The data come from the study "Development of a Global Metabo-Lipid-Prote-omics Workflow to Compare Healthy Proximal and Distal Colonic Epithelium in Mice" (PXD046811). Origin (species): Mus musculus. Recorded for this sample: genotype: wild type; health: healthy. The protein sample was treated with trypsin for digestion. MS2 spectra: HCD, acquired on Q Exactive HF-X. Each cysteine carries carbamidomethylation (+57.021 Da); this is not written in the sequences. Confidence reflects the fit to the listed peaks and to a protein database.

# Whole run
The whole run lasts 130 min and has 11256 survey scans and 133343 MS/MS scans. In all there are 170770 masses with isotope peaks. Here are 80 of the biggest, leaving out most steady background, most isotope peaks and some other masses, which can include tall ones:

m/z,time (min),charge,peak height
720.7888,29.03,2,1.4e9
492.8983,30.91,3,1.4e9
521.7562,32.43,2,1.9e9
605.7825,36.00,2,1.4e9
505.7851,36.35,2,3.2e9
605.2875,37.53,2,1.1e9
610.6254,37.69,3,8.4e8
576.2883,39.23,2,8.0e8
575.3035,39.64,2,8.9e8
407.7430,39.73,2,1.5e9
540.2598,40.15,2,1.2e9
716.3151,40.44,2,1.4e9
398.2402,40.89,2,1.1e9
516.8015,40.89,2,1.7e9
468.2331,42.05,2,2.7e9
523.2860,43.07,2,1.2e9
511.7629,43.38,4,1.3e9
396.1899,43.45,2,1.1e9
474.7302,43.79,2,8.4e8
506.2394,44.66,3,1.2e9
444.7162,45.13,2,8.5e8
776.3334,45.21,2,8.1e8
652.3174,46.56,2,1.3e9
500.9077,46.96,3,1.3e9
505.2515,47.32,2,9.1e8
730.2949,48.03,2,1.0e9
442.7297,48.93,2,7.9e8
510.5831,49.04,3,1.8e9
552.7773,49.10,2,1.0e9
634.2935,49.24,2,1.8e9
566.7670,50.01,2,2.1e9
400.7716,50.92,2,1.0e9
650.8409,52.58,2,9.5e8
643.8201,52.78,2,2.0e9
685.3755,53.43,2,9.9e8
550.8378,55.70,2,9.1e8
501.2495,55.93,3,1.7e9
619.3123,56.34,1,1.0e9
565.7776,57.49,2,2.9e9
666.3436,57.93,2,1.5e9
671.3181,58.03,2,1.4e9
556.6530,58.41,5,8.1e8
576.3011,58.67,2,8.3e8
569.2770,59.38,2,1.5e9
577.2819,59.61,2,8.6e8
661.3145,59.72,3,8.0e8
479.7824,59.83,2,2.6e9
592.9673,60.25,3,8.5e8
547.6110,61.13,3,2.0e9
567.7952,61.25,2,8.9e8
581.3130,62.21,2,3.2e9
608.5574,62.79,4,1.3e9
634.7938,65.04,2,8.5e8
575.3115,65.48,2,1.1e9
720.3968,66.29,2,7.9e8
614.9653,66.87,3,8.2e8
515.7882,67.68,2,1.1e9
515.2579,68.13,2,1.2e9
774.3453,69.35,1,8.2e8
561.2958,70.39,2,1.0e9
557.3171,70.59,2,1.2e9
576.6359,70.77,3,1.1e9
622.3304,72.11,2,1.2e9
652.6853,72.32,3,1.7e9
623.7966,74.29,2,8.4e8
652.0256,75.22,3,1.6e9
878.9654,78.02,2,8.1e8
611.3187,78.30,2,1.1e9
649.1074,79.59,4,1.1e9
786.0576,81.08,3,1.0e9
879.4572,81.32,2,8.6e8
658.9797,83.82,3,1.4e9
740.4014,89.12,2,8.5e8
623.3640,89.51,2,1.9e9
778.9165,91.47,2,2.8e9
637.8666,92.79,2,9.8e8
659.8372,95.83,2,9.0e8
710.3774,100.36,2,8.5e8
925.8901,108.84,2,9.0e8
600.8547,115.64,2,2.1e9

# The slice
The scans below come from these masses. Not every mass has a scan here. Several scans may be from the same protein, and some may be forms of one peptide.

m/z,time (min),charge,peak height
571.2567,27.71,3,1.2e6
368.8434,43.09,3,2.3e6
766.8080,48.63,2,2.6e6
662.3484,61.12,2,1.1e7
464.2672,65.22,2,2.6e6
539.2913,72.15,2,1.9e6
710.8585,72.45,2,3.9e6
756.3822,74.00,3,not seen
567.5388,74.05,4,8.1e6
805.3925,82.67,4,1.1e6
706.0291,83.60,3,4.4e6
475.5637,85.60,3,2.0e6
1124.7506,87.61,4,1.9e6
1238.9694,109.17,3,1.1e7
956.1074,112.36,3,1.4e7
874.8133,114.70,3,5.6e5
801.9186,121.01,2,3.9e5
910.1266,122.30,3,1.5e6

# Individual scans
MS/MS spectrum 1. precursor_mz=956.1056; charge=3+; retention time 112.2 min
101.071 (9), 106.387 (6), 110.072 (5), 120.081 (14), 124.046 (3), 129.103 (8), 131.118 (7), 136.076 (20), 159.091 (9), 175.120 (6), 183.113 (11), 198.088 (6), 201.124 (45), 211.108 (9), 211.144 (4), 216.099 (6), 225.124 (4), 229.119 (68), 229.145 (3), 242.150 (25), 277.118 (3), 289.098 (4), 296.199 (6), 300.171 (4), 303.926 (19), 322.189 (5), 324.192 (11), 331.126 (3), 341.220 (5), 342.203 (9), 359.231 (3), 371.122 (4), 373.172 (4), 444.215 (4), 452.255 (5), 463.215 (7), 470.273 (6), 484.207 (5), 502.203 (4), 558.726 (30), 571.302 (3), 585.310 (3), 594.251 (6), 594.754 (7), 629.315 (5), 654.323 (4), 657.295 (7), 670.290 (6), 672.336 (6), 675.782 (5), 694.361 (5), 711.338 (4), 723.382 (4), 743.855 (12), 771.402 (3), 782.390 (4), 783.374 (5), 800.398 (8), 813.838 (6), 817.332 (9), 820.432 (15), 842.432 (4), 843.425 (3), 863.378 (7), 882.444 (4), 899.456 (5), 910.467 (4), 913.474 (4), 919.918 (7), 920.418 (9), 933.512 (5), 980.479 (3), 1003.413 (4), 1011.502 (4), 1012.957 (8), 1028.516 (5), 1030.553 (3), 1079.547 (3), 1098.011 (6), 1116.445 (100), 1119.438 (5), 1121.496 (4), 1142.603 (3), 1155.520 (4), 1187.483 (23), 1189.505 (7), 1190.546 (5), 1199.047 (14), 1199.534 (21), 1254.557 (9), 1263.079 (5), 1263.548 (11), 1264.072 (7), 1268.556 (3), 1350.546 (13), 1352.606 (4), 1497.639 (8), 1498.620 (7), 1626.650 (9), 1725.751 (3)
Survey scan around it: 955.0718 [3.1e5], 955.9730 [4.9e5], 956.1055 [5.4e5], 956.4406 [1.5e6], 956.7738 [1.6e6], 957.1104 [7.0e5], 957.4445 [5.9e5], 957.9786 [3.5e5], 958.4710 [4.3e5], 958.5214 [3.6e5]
Fragment ions: Imm-Q at 101.07; Imm-H at 110.07; Imm-F at 120.08; Imm-Y at 136.08; Imm-W at 159.09; y1 at 175.12; int(QS-H2O) at 198.09; a2 at 201.12; b2-H2O at 211.11; int(QS) at 216.10; b2 at 229.12; int(IQ) at 242.15; int(CQ) at 289.10; int(LW) at 300.17; b3-H2O at 324.19; int(QSD) at 331.13; int(VIQ) at 341.22; b3 at 342.20; int(IQSD) at 444.22; b4-H2O at 452.26; y3 at 463.22; b4 at 470.27; y7 2+ at 502.20; y8 2+ at 558.73; y9 2+ at 594.25; y9 2+ iso1 at 594.75; b6-H2O at 654.32; y5 at 657.30; b6 at 672.34; y10 2+ at 675.78; b7-H2O at 711.34; y12 2+ at 813.84; y6 at 817.33; b8 at 842.43; y13 2+ at 863.38; y14 2+ at 919.92; y14 2+ iso1 at 920.42; y7 at 1003.41; b9-NH3 at 1011.50; y15 2+ at 1012.96; b9 at 1028.52; y17 2+ at 1098.01; y8 at 1116.45; y18 2+ at 1155.52; y9 at 1187.48; y19-NH3 2+ at 1190.55; y19 2+ at 1199.05; y20-NH3 2+ at 1254.56; y20 2+ at 1263.08; y10 at 1350.55; y11 at 1497.64; y12 at 1626.65; y13 at 1725.75
Candidate sequences: {"EVIQSDGLWLVEFYAP[+15.9949]WCGHCQR": 0.90}
Source protein: Protein disulfide-isomerase A6 (Pdia6, Q922R8)

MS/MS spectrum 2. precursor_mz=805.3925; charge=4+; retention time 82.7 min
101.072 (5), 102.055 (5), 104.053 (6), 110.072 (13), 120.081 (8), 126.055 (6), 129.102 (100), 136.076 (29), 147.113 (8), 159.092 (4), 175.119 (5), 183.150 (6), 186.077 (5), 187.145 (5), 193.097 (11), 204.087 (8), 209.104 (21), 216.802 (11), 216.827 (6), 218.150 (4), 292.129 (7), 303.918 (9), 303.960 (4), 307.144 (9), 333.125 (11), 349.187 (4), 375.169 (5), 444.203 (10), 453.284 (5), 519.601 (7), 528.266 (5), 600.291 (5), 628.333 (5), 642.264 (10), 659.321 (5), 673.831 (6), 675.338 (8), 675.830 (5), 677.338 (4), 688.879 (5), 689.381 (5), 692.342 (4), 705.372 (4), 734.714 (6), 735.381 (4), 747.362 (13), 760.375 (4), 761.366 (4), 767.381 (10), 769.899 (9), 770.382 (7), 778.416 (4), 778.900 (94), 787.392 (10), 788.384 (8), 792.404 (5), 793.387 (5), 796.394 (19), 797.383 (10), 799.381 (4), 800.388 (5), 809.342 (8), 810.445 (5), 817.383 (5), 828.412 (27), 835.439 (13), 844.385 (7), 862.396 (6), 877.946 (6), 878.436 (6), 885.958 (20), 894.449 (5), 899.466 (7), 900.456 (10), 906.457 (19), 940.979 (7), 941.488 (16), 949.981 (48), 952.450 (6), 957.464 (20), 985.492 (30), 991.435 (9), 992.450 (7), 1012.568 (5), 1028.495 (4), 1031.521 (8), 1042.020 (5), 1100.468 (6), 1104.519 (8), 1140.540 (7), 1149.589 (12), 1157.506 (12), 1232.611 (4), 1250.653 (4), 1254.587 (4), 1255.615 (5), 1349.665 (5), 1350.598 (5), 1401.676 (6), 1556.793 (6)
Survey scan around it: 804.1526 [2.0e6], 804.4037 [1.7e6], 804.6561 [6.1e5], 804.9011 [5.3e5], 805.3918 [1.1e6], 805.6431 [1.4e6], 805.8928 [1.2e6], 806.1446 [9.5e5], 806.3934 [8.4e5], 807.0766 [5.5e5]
Fragment ions: Imm-Q at 101.07; Imm-E at 102.06; Imm-H at 110.07; Imm-F at 120.08; y1-H2O at 129.10; Imm-Y at 136.08; y1 at 147.11; a2 at 193.10; int(YQ) at 292.13; y2 at 307.14; b3 at 349.19; y3 at 444.20; int(PLNK) at 453.28; y13 3+ at 519.60; y5 at 600.29; y11 2+ at 673.83; y6 at 747.36; y13-H2O 2+ at 769.90; y13-NH3 2+ at 770.38; y13 2+ at 778.90; y20 3+ at 792.40; y14 2+ at 835.44; b8 at 844.39; y7 at 862.40; y15 2+ at 885.96; y16-H2O 2+ at 940.98; y16-NH3 2+ at 941.49; y25 3+ at 957.46; y8 at 991.44; y17 2+ at 1031.52; y9 at 1104.52; b11 at 1157.51; y10 at 1232.61; y13 at 1556.79
Candidate sequences: {"GYKPPDEGPSEYQTIPLNKIEDFGVHCK": 0.99}
Source protein: COP9 signalosome complex subunit 5 (Cops5, O35864)

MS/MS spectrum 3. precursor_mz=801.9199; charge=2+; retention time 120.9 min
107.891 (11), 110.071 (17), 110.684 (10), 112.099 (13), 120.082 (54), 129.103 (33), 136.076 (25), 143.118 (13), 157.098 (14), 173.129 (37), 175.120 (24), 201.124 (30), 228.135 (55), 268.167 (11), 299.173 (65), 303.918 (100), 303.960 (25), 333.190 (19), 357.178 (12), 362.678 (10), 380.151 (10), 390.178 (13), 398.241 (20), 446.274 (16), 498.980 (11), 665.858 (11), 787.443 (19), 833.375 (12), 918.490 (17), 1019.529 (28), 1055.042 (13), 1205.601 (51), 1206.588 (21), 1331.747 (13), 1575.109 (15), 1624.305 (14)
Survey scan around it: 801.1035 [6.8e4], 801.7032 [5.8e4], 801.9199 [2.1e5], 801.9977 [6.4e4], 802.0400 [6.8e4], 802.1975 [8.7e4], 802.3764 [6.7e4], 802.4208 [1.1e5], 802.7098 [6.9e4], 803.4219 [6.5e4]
Fragment ions: a1 at 129.10; b1 at 157.10; y1 at 175.12; b2 at 228.14; b3 at 299.17; y3 at 333.19; int(AAVD) at 357.18; b4 at 398.24; y4 at 446.27; y7 at 787.44; y8 at 918.49; y9 at 1019.53; y11 at 1205.60
Candidate sequences: {"[+43.0058]-LAAVDATMNQVLASR": 0.90}
Source protein: a variant or close relative of Protein disulfide-isomerase A6 (Pdia6, Q922R8)

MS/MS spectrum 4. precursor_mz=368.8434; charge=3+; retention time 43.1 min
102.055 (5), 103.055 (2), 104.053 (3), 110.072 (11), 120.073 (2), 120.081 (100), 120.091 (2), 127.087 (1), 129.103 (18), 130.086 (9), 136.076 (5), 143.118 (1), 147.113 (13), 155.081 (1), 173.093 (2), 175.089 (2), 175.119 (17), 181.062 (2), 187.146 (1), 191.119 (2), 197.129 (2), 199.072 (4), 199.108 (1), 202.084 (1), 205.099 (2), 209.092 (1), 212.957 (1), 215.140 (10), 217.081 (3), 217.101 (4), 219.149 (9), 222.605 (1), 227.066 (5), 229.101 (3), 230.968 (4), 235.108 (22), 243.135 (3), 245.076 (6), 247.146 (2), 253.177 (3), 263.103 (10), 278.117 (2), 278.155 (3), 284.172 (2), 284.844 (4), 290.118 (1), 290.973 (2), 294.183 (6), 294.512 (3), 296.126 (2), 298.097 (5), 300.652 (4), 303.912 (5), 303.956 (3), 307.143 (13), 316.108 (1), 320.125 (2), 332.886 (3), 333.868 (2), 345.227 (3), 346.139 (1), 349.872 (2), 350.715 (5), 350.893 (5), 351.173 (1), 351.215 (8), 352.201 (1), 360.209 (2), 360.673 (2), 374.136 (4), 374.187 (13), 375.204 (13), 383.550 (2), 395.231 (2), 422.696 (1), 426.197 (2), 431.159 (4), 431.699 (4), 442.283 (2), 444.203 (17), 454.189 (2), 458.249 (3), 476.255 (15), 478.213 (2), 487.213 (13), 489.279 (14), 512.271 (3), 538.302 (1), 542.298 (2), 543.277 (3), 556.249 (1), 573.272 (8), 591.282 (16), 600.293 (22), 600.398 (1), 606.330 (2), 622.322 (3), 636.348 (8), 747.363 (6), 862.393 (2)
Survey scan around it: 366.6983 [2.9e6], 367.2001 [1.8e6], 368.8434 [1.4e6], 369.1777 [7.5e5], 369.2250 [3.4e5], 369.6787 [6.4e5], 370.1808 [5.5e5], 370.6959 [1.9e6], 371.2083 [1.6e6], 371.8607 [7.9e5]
Compared with scan 2, this peptide measures about 2114.03 Da lighter. Shared peaks include scan 2's y1, y2, y3, y5, y6 and y7.
Fragment ions: Imm-E at 102.06; Imm-H at 110.07; Imm-F at 120.08; y1-H2O at 129.10; y1-NH3 at 130.09; y1 at 147.11; int(FG) at 205.10; a2 at 215.14; int(ED-CO) at 217.08; y3 2+ at 222.61; int(ED-H2O) at 227.07; int(DF-CO) at 235.11; b2 at 243.14; int(ED) at 245.08; int(DF) at 263.10; y2-NH3 at 290.12; int(HC) at 298.10; y5 2+ at 300.65; y2 at 307.14; int(DFG) at 320.13; y6 2+ at 374.19; y7-H2O 2+ at 422.70; y3-H2O at 426.20; y7 2+ at 431.70; y3 at 444.20; int(GVHC) at 454.19; b4-H2O at 487.21; y4 at 543.28; y5 at 600.29; y6 at 747.36; y7 at 862.39
Candidate sequences: {"IEDFGVHCK": 0.99}
Source protein: COP9 signalosome complex subunit 5 (Cops5, O35864)

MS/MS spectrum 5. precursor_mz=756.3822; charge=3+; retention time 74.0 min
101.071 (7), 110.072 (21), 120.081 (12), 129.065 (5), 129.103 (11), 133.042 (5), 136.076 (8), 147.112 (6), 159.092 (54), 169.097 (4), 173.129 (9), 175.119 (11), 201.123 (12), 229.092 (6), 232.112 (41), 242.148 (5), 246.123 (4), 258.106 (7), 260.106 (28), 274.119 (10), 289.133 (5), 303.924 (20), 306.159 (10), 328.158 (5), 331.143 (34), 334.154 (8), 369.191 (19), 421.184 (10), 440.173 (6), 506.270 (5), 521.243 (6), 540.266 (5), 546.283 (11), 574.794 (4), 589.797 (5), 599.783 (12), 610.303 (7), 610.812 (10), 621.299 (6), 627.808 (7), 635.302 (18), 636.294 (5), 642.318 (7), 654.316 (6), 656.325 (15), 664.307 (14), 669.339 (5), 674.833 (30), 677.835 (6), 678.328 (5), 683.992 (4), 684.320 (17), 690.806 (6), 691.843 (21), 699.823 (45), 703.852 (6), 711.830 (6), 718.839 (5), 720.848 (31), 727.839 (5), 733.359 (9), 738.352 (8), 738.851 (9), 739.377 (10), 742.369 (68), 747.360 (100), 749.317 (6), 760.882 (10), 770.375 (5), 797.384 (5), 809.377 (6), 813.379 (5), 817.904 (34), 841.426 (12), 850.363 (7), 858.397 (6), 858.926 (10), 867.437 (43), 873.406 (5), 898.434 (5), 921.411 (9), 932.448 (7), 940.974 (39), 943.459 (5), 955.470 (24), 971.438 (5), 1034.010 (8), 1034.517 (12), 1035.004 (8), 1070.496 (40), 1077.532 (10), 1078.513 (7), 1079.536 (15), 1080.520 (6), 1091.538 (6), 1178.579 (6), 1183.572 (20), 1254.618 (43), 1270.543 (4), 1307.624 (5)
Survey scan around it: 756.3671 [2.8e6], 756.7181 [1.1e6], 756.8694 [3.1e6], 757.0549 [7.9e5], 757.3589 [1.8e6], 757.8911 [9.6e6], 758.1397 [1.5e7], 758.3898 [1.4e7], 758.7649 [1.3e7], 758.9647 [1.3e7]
Fragment ions: Imm-Q at 101.07; Imm-H at 110.07; Imm-F at 120.08; Imm-W at 159.09; a2 at 173.13; y1 at 175.12; b2 at 201.12; int(VNN) at 328.16; b3-H2O at 369.19; int(SWF) at 421.18; y9 2+ at 540.27; y10 2+ at 589.80; y11 2+ at 654.32; y12 2+ at 703.85; y13 2+ at 760.88; y6 at 770.38; y14-NH3 2+ at 809.38; y14 2+ at 817.90; y7 at 841.43; y15-NH3 2+ at 858.93; y15 2+ at 867.44; y16-NH3 2+ at 932.45; y16 2+ at 940.97; b8-NH3 at 943.46; y17 2+ at 1034.01; y17 2+ iso1 at 1034.52; y18 2+ at 1077.53; y9 at 1079.54; y11 at 1307.62
Candidate sequences: {"ISWFVNNVEVHTAQTQTHR": 0.99}
Source protein: Ig-like domain-containing protein (Q9D8L4) (or a close relative)

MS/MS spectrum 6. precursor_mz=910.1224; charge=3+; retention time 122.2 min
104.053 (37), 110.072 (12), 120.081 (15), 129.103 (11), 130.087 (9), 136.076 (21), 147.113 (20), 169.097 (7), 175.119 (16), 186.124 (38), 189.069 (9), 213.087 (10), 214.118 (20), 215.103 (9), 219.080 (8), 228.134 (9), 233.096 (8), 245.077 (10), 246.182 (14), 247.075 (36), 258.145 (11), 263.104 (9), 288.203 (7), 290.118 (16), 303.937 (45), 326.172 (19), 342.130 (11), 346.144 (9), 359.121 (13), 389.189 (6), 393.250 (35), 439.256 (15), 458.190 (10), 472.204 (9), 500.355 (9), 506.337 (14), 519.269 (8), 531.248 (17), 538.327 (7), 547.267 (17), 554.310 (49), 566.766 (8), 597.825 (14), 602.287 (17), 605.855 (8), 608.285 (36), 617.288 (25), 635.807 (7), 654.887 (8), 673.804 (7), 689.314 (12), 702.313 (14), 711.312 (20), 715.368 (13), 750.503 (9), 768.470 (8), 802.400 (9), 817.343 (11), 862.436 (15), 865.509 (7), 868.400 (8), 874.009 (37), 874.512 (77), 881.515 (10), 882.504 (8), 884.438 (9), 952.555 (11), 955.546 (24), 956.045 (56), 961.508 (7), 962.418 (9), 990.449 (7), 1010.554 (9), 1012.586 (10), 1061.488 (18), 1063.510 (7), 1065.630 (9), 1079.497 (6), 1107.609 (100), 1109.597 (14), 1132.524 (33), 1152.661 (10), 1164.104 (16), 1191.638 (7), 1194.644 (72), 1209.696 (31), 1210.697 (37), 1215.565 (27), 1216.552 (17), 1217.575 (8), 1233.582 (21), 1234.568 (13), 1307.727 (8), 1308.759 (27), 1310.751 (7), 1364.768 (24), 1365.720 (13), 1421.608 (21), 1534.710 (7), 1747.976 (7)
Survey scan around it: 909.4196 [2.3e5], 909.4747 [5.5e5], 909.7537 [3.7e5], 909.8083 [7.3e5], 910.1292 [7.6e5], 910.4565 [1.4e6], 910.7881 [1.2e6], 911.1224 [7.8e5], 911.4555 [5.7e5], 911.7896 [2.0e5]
Fragment ions: Imm-M at 104.05; Imm-H at 110.07; Imm-F at 120.08; y1-H2O at 129.10; y1-NH3 at 130.09; Imm-Y at 136.08; y1 at 147.11; int(MG) at 189.07; int(MT) at 233.10; int(ED) at 245.08; y2 at 246.18; int(GLS) at 258.15; int(DF) at 263.10; int(TMG) at 290.12; int(PED) at 342.13; int(MGLS) at 389.19; y3 at 393.25; y4 at 506.34; a4 at 519.27; b9 2+ at 531.25; b4 at 547.27; y9 2+ at 554.31; b10 2+ at 566.77; y10 2+ at 597.83; int(PEDFL) at 602.29; b11-H2O 2+ at 608.29; b11 2+ at 617.29; b12-H2O 2+ at 673.80; b13-H2O 2+ at 702.31; int(PEDFLI) at 715.37; y7 at 881.52; b8 at 990.45; y8 at 1010.55; b9 at 1061.49; y9 at 1107.61; b10 at 1132.52; y10 at 1194.64; b11-H2O at 1215.57; b11-NH3 at 1216.55; b11 at 1233.58; y11 at 1307.73; b14 at 1534.71
Candidate sequences: {"VYFHPMTNAATMGLSPEDFLIFVK": 0.99}
Source protein: Prolyl-tRNA synthetase associated domain-containing protein 1 (Prorsd1, Q9D820)

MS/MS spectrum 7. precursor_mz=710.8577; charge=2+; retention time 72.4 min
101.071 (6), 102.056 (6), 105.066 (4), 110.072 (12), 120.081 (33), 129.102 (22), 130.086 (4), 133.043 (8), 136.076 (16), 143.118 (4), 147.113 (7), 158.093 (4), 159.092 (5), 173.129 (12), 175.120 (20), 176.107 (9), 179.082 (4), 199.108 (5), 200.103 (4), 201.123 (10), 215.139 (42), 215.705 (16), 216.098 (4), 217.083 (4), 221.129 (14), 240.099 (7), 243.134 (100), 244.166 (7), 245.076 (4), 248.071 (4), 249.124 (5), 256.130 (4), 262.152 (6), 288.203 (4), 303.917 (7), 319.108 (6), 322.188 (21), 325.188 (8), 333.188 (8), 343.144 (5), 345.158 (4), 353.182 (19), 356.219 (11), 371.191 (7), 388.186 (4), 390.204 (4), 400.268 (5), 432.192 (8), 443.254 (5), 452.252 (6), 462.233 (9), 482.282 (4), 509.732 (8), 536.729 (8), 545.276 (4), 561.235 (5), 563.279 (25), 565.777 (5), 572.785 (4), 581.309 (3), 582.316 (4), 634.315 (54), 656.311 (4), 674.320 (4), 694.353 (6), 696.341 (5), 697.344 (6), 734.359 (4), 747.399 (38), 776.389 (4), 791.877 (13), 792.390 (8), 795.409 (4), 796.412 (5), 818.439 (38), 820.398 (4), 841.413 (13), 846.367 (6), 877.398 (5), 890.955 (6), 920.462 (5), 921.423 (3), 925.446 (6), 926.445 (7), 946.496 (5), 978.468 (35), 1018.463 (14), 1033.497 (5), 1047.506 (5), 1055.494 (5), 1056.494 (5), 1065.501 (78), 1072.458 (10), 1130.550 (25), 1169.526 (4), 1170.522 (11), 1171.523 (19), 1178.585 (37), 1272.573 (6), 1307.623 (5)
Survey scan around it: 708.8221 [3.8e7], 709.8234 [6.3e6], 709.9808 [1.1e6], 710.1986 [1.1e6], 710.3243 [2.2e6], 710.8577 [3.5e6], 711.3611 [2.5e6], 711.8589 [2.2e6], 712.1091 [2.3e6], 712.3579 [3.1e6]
Fragment ions: Imm-E at 102.06; Imm-C(cam) at 133.04; y1-NH3 at 158.09; int(IS-CO) at 173.13; y1 at 175.12; int(IS) at 201.12; a2 at 215.14; b2 at 243.13; int(SC) at 248.07; y2 at 262.15; int(SCA) at 319.11; y3 at 333.19; int(CAL) at 345.16; b3 at 356.22; int(ISCA) at 432.19; b4 at 443.25; y4 at 462.23; y5-H2O at 545.28; y5 at 563.28; y6 at 634.32; b6-H2O at 656.31; b6 at 674.32; y7 at 747.40; y8 at 818.44; y9 at 978.47; y10 at 1065.50; y11 at 1178.59; y12 at 1307.62
Candidate sequences: {"IEISCALATEASR": 0.99}
Source protein: Pleckstrin homology domain-containing family A member 6 (Plekha6, Q7TQG1)

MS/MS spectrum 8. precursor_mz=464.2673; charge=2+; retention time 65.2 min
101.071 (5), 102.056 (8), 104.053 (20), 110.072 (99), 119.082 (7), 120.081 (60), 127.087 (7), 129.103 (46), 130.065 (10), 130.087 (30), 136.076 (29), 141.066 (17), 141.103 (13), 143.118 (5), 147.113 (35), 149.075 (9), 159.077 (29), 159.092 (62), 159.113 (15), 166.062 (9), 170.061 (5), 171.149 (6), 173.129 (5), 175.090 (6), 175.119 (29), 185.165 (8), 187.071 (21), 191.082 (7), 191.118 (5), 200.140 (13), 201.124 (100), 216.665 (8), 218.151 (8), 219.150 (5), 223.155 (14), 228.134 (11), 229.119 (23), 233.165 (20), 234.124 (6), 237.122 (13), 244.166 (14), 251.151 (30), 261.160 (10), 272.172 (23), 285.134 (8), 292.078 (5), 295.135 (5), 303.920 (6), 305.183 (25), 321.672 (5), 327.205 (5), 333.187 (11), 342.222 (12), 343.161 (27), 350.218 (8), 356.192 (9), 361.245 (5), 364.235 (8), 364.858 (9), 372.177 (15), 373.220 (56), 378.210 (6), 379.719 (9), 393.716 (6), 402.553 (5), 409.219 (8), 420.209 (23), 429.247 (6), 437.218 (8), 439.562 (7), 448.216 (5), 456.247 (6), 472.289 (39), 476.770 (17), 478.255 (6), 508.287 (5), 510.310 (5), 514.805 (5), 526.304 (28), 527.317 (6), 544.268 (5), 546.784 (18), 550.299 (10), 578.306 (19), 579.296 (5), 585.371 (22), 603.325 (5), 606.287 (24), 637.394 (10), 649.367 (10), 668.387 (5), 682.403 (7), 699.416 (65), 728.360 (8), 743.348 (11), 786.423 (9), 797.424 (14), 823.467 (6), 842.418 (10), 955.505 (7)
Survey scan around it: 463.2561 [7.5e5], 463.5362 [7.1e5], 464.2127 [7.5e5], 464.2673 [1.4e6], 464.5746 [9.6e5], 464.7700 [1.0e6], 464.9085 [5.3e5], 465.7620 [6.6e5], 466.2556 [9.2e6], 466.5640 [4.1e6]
Fragment ions: y1 at 175.12; a2 at 201.12; y4-NH3 2+ at 228.13; b2 at 229.12; int(NLV) at 327.21; b3 at 343.16; y3-NH3 at 356.19; y3 at 373.22; b4 at 456.25; y4 at 472.29; y5 at 585.37; y6 at 699.42
Candidate sequences: {"DINLVPTR": 0.99}
Source protein: Pleckstrin homology domain-containing family A member 6 (Plekha6, Q7TQG1)

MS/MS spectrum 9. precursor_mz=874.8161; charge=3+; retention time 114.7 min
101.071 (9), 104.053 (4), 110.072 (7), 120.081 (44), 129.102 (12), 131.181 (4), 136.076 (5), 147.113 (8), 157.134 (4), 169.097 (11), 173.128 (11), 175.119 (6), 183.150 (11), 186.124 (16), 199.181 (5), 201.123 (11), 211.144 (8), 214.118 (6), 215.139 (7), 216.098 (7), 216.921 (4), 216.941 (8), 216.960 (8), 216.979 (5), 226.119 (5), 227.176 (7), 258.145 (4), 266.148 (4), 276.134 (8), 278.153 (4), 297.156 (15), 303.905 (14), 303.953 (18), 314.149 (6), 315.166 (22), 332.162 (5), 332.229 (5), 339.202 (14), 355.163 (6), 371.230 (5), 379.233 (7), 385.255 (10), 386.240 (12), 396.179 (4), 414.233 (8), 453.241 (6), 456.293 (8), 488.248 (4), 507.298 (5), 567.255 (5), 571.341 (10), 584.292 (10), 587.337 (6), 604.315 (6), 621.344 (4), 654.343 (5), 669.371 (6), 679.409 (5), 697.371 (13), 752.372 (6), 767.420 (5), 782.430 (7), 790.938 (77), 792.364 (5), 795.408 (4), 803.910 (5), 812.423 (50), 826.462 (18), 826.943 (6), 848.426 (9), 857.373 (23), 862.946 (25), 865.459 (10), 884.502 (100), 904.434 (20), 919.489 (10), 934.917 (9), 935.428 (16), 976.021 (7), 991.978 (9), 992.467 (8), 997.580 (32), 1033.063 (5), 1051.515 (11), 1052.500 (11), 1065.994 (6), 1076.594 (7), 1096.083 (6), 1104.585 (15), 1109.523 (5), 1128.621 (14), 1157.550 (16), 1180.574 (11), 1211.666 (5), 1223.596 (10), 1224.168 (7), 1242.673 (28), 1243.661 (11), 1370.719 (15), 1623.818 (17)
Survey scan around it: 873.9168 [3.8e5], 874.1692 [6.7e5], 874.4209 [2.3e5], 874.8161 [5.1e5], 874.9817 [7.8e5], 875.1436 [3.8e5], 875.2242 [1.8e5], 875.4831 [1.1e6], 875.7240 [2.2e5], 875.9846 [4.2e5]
Fragment ions: Imm-Q at 101.07; Imm-F at 120.08; y1-H2O at 129.10; y1 at 147.11; a2 at 173.13; b2 at 201.12; int(GSL) at 258.15; b3-H2O at 297.16; b3 at 315.17; y3 at 332.23; int(PQE) at 355.16; int(GSLL) at 371.23; a4 at 386.24; b4 at 414.23; b5-H2O at 453.24; b7-NH3 at 654.34; y6 at 679.41; y14-NH3 2+ at 803.91; y14 2+ at 812.42; y15 2+ at 862.95; y16 2+ at 919.49; y17 2+ at 976.02; y20-NH3 2+ at 1096.08
Candidate sequences: {"VTNVGSLLLTPQENESLFSFLGKK isolated at M+1": 0.90}
Source protein: Actin nucleation-promoting factor WASL (Wasl, Q91YD9)

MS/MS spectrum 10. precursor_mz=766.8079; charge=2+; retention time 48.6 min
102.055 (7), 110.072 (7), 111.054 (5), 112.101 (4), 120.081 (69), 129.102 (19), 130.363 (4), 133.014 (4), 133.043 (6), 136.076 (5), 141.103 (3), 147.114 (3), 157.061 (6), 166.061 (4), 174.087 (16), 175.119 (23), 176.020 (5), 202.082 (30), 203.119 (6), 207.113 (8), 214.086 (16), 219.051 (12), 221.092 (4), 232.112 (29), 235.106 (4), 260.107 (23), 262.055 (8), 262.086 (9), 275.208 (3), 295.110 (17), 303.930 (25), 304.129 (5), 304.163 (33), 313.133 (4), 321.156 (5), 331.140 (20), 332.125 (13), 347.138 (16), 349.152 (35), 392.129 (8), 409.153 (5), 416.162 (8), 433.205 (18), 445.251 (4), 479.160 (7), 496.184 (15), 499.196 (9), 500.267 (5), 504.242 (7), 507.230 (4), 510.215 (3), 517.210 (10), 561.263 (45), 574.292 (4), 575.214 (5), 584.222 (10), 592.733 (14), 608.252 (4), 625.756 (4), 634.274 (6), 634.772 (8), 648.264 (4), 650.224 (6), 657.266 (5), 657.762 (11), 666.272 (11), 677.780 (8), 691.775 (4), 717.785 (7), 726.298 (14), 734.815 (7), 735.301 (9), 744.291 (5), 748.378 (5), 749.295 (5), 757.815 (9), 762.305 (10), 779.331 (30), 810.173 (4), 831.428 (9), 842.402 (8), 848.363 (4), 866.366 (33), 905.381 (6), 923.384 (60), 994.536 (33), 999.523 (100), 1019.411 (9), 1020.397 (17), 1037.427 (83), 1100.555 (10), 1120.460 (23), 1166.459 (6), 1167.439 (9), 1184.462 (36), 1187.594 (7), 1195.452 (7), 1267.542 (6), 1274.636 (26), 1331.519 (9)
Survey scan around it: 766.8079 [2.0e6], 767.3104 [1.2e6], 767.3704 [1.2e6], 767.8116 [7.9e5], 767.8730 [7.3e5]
Fragment ions: no ion series assigned
Candidate sequences: no confident match

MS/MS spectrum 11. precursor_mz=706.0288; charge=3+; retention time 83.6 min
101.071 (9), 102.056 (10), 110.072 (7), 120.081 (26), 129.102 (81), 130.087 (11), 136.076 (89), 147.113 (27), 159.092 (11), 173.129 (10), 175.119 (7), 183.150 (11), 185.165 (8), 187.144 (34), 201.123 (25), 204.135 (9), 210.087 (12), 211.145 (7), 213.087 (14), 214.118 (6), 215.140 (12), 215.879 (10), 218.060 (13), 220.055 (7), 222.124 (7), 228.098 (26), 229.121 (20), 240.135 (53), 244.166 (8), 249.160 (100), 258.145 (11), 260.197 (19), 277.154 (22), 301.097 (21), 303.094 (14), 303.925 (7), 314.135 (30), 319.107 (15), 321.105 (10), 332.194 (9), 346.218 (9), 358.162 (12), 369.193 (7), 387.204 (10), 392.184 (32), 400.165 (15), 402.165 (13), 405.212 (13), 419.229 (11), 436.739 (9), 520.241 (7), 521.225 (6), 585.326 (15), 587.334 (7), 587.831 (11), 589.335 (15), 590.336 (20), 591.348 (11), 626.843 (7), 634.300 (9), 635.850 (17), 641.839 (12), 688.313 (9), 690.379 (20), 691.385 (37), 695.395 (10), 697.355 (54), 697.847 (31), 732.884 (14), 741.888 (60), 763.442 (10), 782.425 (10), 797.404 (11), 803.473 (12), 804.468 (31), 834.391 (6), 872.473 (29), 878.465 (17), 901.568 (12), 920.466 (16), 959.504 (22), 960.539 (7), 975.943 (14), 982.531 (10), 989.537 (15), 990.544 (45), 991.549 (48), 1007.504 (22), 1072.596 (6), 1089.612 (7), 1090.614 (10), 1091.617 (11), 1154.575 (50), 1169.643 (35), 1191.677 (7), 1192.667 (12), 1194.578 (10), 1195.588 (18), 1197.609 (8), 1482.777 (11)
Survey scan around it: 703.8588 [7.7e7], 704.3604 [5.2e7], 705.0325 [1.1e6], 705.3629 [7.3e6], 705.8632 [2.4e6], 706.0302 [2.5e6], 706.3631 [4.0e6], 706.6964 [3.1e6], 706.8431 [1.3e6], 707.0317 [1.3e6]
Fragment ions: Imm-E at 102.06; y1-H2O at 129.10; y1-NH3 at 130.09; Imm-Y at 136.08; y1 at 147.11; a2 at 249.16; y2-H2O at 258.15; b2 at 277.15; int(PDT) at 314.14; int(DLE) at 358.16; b3 at 392.18; y7 2+ at 436.74; y10 2+ at 585.33; y11-H2O 2+ at 626.84; y11 2+ at 635.85; y13-H2O 2+ at 732.88; y13 2+ at 741.89; y14-H2O 2+ at 797.40; y7 at 872.47; y16 2+ at 920.47; y8 at 959.50; y9 at 1072.60; y10 at 1169.64; y13 at 1482.78
Candidate sequences: {"YIDLEPDTPLSPEELKEK": 0.99}
Source protein: Pleckstrin homology domain-containing family A member 6 (Plekha6, Q7TQG1)

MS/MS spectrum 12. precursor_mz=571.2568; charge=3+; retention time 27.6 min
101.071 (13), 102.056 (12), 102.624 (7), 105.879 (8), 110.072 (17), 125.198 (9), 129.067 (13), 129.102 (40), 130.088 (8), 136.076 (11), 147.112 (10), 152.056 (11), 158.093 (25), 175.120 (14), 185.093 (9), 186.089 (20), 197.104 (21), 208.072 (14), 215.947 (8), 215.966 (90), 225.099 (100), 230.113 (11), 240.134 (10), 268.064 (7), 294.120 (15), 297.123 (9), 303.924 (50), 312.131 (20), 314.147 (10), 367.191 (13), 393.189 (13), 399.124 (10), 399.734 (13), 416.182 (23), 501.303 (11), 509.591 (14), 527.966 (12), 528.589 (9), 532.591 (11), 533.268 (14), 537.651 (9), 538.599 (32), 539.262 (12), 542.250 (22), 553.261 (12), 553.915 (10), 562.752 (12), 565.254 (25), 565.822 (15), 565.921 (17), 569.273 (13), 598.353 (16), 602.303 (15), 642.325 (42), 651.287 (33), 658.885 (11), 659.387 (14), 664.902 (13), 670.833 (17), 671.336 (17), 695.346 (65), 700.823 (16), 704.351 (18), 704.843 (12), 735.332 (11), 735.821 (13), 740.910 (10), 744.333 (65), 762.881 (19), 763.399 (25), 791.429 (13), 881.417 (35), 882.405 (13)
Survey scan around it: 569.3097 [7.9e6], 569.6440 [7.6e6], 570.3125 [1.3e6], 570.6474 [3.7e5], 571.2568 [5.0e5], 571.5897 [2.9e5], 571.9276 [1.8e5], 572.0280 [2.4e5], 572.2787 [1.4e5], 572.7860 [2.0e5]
Fragment ions: Imm-Q at 101.07; Imm-H at 110.07; Imm-Y at 136.08; y1-NH3 at 158.09; y1 at 175.12; int(PS) at 185.09; int(QG) at 186.09; a2 at 197.10; b2 at 225.10; b3-H2O at 294.12; b3 at 312.13; b7-H3PO4 2+ at 367.19; b4-H2O at 393.19; b7 2+ at 416.18; precursor-H3PO4 3+ at 538.60; y14 3+ at 542.25; precursor-H2O 3+ at 565.25; y5 at 569.27; y11-H3PO4 2+ at 602.30; y11 2+ at 651.29; y13-H3PO4 2+ at 695.35; y12 2+ at 700.82; y13-H2O 2+ at 735.33; y13-NH3 2+ at 735.82; y13 2+ at 744.33; y8 at 881.42
Candidate sequences: {"SHSVPRS[+79.9663]PSQGSYSR": 0.90}
Source protein: Pleckstrin homology domain-containing family A member 6 (Plekha6, Q7TQG1)

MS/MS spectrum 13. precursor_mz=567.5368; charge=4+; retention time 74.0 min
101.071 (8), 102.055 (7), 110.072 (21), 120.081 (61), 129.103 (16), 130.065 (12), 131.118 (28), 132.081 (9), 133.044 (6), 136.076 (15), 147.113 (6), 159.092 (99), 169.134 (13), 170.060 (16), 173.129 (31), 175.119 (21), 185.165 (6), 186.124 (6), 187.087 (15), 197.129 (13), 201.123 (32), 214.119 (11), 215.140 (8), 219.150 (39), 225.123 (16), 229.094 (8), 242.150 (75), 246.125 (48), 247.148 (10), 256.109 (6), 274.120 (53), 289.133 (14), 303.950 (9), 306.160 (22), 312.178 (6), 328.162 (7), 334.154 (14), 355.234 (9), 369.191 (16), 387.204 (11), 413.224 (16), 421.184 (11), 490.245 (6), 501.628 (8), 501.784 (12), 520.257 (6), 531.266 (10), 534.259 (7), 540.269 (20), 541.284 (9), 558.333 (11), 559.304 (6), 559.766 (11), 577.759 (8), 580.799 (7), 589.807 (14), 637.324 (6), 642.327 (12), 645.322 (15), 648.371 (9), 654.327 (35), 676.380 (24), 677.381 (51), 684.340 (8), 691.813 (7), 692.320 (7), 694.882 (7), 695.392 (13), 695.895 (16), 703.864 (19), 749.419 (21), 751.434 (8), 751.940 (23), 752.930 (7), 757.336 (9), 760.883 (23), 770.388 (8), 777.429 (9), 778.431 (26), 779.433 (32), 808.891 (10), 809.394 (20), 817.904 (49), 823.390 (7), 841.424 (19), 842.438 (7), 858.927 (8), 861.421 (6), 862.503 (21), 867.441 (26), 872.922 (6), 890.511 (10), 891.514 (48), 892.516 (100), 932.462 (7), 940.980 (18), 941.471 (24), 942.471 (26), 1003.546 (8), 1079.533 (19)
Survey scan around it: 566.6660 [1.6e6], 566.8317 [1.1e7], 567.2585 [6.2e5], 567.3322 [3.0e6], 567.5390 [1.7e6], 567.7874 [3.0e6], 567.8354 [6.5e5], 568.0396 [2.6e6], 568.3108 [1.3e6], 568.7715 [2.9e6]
Same neutral mass as scan 5, in a different charge state and at about the same time. Shared peaks include scan 5's y9 2+, y10 2+, y11 2+, y12 2+, y13 2+, y14 2+, y15 2+ and y16 2+.
Fragment ions: Imm-Q at 101.07; Imm-E at 102.06; Imm-H at 110.07; Imm-F at 120.08; Imm-W at 159.09; a2 at 173.13; y1 at 175.12; b2 at 201.12; y2 at 312.18; int(VNN) at 328.16; b3-H2O at 369.19; b3 at 387.20; y3 at 413.22; int(SWFV) at 520.26; y9-H2O 2+ at 531.27; y9 2+ at 540.27; y4 at 541.28; y10-H2O 2+ at 580.80; y10 2+ at 589.81; y5 at 642.33; y11-H2O 2+ at 645.32; y11 2+ at 654.33; y12 2+ at 703.86; y13 2+ at 760.88; y6 at 770.39; y14-H2O 2+ at 808.89; y14-NH3 2+ at 809.39; y14 2+ at 817.90; y7 at 841.42; y15-NH3 2+ at 858.93; b7 at 861.42; y15 2+ at 867.44; y16-NH3 2+ at 932.46; y16 2+ at 940.98; y8 at 942.47; y9 at 1079.53
Candidate sequences: {"ISWFVNNVEVHTAQTQTHR": 0.99}
Source protein: Ig-like domain-containing protein (Q9D8L4) (or a close relative)
Probably co-isolated: LQLTPYIQR, charge 2, m/z 566.33; its peaks: b2 at 242.15; b3 at 355.23; y5 at 676.38; y6 at 777.43; y7 at 890.51

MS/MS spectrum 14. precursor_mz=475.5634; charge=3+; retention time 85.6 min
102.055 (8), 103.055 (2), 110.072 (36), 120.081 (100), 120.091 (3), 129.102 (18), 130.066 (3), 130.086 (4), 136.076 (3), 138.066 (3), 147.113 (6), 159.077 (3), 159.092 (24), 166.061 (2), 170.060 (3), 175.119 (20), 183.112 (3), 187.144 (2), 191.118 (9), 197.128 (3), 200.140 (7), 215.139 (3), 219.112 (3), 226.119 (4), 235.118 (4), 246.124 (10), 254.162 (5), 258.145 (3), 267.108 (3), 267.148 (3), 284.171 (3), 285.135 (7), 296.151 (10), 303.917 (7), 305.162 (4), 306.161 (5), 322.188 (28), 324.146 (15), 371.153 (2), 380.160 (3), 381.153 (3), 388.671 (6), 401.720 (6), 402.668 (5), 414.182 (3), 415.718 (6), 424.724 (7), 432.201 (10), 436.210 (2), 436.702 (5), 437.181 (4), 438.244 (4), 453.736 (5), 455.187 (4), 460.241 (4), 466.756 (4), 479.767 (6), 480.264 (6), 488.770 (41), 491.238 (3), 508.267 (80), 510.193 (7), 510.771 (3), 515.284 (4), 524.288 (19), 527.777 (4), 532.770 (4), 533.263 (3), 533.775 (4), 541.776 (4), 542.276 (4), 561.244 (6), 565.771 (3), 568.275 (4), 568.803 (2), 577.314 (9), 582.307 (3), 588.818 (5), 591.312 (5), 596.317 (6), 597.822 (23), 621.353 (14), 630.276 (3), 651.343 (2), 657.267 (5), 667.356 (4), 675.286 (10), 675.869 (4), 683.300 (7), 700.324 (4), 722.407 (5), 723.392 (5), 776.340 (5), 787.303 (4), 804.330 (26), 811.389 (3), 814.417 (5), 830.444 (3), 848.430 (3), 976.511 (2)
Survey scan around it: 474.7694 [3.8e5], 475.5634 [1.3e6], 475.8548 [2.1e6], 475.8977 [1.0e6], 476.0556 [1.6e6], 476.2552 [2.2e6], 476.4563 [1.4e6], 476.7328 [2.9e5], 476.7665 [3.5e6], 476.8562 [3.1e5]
Fragment ions: Imm-E at 102.06; Imm-H at 110.07; Imm-F at 120.08; Imm-W at 159.09; y1 at 175.12; y3-NH3 2+ at 246.12; int(HE) at 267.11; a2 at 267.15; int(FH) at 285.14; y2-NH3 at 305.16; y2 at 322.19; int(HEN) at 381.15; b6 2+ at 402.67; b3 at 432.20; y3-NH3 at 491.24; y3 at 508.27; int(HENE) at 510.19; b4 at 561.24; y8 2+ at 565.77; y4 at 621.35; b5 at 675.29; a6 at 776.34; b6-NH3 at 787.30; b6 at 804.33
Candidate sequences: {"FFHENELWFR": 0.99}
Source protein: Coagulation factor XII (F12, Q80YC5)
Probably co-isolated: HWMLDKLTGVFAPRPSTGPHK, charge 5, m/z 475.86; its peaks: y1 at 147.11; y2 at 284.17; b2 at 324.15; y4 at 438.24; b3 at 455.19; b5 at 683.30; b6 at 811.39

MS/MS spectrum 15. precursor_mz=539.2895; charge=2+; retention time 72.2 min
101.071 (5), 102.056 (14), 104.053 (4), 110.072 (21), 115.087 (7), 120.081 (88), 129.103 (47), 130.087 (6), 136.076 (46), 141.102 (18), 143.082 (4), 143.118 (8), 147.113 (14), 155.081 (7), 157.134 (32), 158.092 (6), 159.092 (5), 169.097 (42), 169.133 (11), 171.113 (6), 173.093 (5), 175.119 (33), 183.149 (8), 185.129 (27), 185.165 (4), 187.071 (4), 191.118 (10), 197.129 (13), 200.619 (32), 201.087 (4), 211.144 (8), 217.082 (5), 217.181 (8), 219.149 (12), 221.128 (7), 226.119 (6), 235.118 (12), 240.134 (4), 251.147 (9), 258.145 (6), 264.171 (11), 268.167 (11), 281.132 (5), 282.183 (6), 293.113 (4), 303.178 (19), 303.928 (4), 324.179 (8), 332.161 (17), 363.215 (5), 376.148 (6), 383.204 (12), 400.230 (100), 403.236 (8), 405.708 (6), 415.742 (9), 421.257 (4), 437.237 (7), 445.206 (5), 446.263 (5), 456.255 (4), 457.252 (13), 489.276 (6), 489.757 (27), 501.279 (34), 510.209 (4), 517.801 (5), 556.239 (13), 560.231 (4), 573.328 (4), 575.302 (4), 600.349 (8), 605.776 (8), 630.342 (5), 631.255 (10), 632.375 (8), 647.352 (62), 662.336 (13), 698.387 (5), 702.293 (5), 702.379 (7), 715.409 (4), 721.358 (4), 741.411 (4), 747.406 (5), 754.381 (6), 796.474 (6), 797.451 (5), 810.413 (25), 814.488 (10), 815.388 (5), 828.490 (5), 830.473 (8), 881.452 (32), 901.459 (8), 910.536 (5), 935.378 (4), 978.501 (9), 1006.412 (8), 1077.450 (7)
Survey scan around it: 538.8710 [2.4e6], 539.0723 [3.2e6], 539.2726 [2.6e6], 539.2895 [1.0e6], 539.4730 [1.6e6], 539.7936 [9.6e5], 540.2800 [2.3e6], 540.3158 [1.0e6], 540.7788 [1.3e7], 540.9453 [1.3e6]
Fragment ions: Imm-E at 102.06; Imm-F at 120.08; Imm-Y at 136.08; y1-NH3 at 158.09; a2 at 169.13; y1 at 175.12; b2 at 197.13; b3 at 268.17; y5 2+ at 324.18; int(PAY) at 332.16; y6 2+ at 405.71; y3 at 421.26; y8 2+ at 489.76; y5 at 647.35; y6 at 810.41; y7 at 881.45; y8 at 978.50
Candidate sequences: {"VPAYPEVFR": 0.99}
Source protein: Pleckstrin homology domain-containing family A member 6 (Plekha6, Q7TQG1)
Probably co-isolated: LAADNSKDPYDPHKVYEFVTPGAR, charge 5, m/z 538.87; its peaks: b2 at 185.13; y3 at 303.18; y4 at 400.23; y5 at 501.28; y6 at 600.35; b8 at 815.39

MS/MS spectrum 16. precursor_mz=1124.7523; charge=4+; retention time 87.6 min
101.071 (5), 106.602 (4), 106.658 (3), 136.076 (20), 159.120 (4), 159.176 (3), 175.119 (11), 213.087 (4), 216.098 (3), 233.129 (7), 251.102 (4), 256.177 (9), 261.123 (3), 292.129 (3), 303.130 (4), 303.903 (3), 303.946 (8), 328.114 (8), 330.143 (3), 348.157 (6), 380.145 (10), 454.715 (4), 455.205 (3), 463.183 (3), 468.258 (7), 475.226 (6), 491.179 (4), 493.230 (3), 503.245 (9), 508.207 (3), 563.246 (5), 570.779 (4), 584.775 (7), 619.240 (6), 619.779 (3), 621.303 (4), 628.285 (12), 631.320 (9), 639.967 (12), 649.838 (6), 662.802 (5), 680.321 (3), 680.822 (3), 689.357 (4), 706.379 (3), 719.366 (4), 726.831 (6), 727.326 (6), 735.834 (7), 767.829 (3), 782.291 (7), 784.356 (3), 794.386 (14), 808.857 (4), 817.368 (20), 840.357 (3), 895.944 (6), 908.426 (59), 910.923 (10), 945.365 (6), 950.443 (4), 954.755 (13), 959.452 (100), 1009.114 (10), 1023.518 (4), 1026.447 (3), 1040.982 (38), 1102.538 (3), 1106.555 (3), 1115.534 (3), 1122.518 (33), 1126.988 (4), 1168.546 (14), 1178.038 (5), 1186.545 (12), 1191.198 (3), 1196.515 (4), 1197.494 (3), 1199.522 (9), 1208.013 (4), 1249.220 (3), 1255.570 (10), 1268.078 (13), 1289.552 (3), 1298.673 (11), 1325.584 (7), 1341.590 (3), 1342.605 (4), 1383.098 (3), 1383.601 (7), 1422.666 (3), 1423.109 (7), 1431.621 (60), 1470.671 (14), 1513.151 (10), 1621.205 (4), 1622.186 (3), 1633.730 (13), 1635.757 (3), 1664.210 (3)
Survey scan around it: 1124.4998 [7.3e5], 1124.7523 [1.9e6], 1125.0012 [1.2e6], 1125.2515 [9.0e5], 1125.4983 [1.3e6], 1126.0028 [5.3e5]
Fragment ions: Imm-Q at 101.07; Imm-Y at 136.08; y1 at 175.12; int(PD) at 213.09; int(SQ) at 216.10; int(PY-CO) at 233.13; int(YS) at 251.10; b2 at 256.18; int(PY) at 261.12; int(QY) at 292.13; int(SSQ) at 303.13; int(PDD) at 328.11; int(PYS-H2O) at 330.14; int(PYS) at 348.16; b7 2+ at 454.72; b4 at 468.26; int(YPDD) at 491.18; b8 2+ at 503.25; int(PYSSQ) at 563.25; b9 2+ at 584.78; int(PDDYQ) at 619.24; b10-NH3 2+ at 619.78; y5 at 621.30; b10 2+ at 628.29; b5 at 631.32; y17 3+ at 639.97; b11-H2O 2+ at 662.80; b12-H2O 2+ at 726.83; b12-NH3 2+ at 727.33; b12 2+ at 735.83; y13 2+ at 784.36; b6 at 794.39; b13-NH3 2+ at 808.86; b13 2+ at 817.37; b7 at 908.43; y16 2+ at 910.92; y17-H2O 2+ at 950.44; y24 3+ at 954.76; y17 2+ at 959.45; y25 3+ at 1009.11; y18 2+ at 1040.98; y19 2+ at 1122.52; b9 at 1168.55; y20-NH3 2+ at 1178.04; y20 2+ at 1186.55; y30 3+ at 1196.52; y10 at 1199.52; b19 2+ at 1208.01; b10 at 1255.57; y21 2+ at 1268.08; b20 2+ at 1289.55; y22 2+ at 1325.58; b11 at 1342.61; y23 2+ at 1383.10; y23 2+ iso1 at 1383.60; y24-NH3 2+ at 1423.11; y24 2+ at 1431.62; b12 at 1470.67; y25 2+ at 1513.15; b13 at 1633.73; y28 2+ at 1664.21
Candidate sequences: {"RVPDYYNPYSSQYPDDYQYYPPGVRPDSICSMPAYDR isolated at M+1": 0.99}
Source protein: Pleckstrin homology domain-containing family A member 6 (Plekha6, Q7TQG1)

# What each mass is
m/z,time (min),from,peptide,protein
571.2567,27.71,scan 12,SHSVPRS[+79.9663]PSQGSYSR,Plekha6
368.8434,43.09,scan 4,IEDFGVHCK,Cops5
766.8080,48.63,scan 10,unassigned,-
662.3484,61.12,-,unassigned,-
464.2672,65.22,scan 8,DINLVPTR,Plekha6
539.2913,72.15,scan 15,VPAYPEVFR,Plekha6
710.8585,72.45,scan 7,IEISCALATEASR,Plekha6
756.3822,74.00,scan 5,ISWFVNNVEVHTAQTQTHR,Ig-like domain-containing protein (Q9D8L4) (or a close relative)
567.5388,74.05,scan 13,ISWFVNNVEVHTAQTQTHR,Ig-like domain-containing protein (Q9D8L4) (or a close relative)
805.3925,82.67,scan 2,GYKPPDEGPSEYQTIPLNKIEDFGVHCK,Cops5
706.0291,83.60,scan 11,YIDLEPDTPLSPEELKEK,Plekha6
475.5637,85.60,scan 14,FFHENELWFR,F12
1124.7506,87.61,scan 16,RVPDYYNPYSSQYPDDYQYYPPGVRPDSICSMPAYDR isolated at M+1,Plekha6
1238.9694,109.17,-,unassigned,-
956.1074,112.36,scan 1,EVIQSDGLWLVEFYAP[+15.9949]WCGHCQR,Pdia6
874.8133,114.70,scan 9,VTNVGSLLLTPQENESLFSFLGKK isolated at M+1,Wasl
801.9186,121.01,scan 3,[+43.0058]-LAAVDATMNQVLASR,a variant or close relative of Pdia6
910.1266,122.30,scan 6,VYFHPMTNAATMGLSPEDFLIFVK,Prorsd1

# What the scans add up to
- Scans 1 and 3: 2 peptides of Protein disulfide-isomerase A6 (Pdia6, Q922R8) or of its close relatives.
- Scans 2 and 4: 2 peptides of COP9 signalosome complex subunit 5 (Cops5, O35864). These scans cover residues 192-219 of its 334 residues.
- Scans 7, 8, 11, 12, 15 and 16: 6 peptides of Pleckstrin homology domain-containing family A member 6 (Plekha6, Q7TQG1). These scans cover residues 346-382, 453-467, 583-591, 871-878, 1055-1072 and 1117-1129 of its 1173 residues.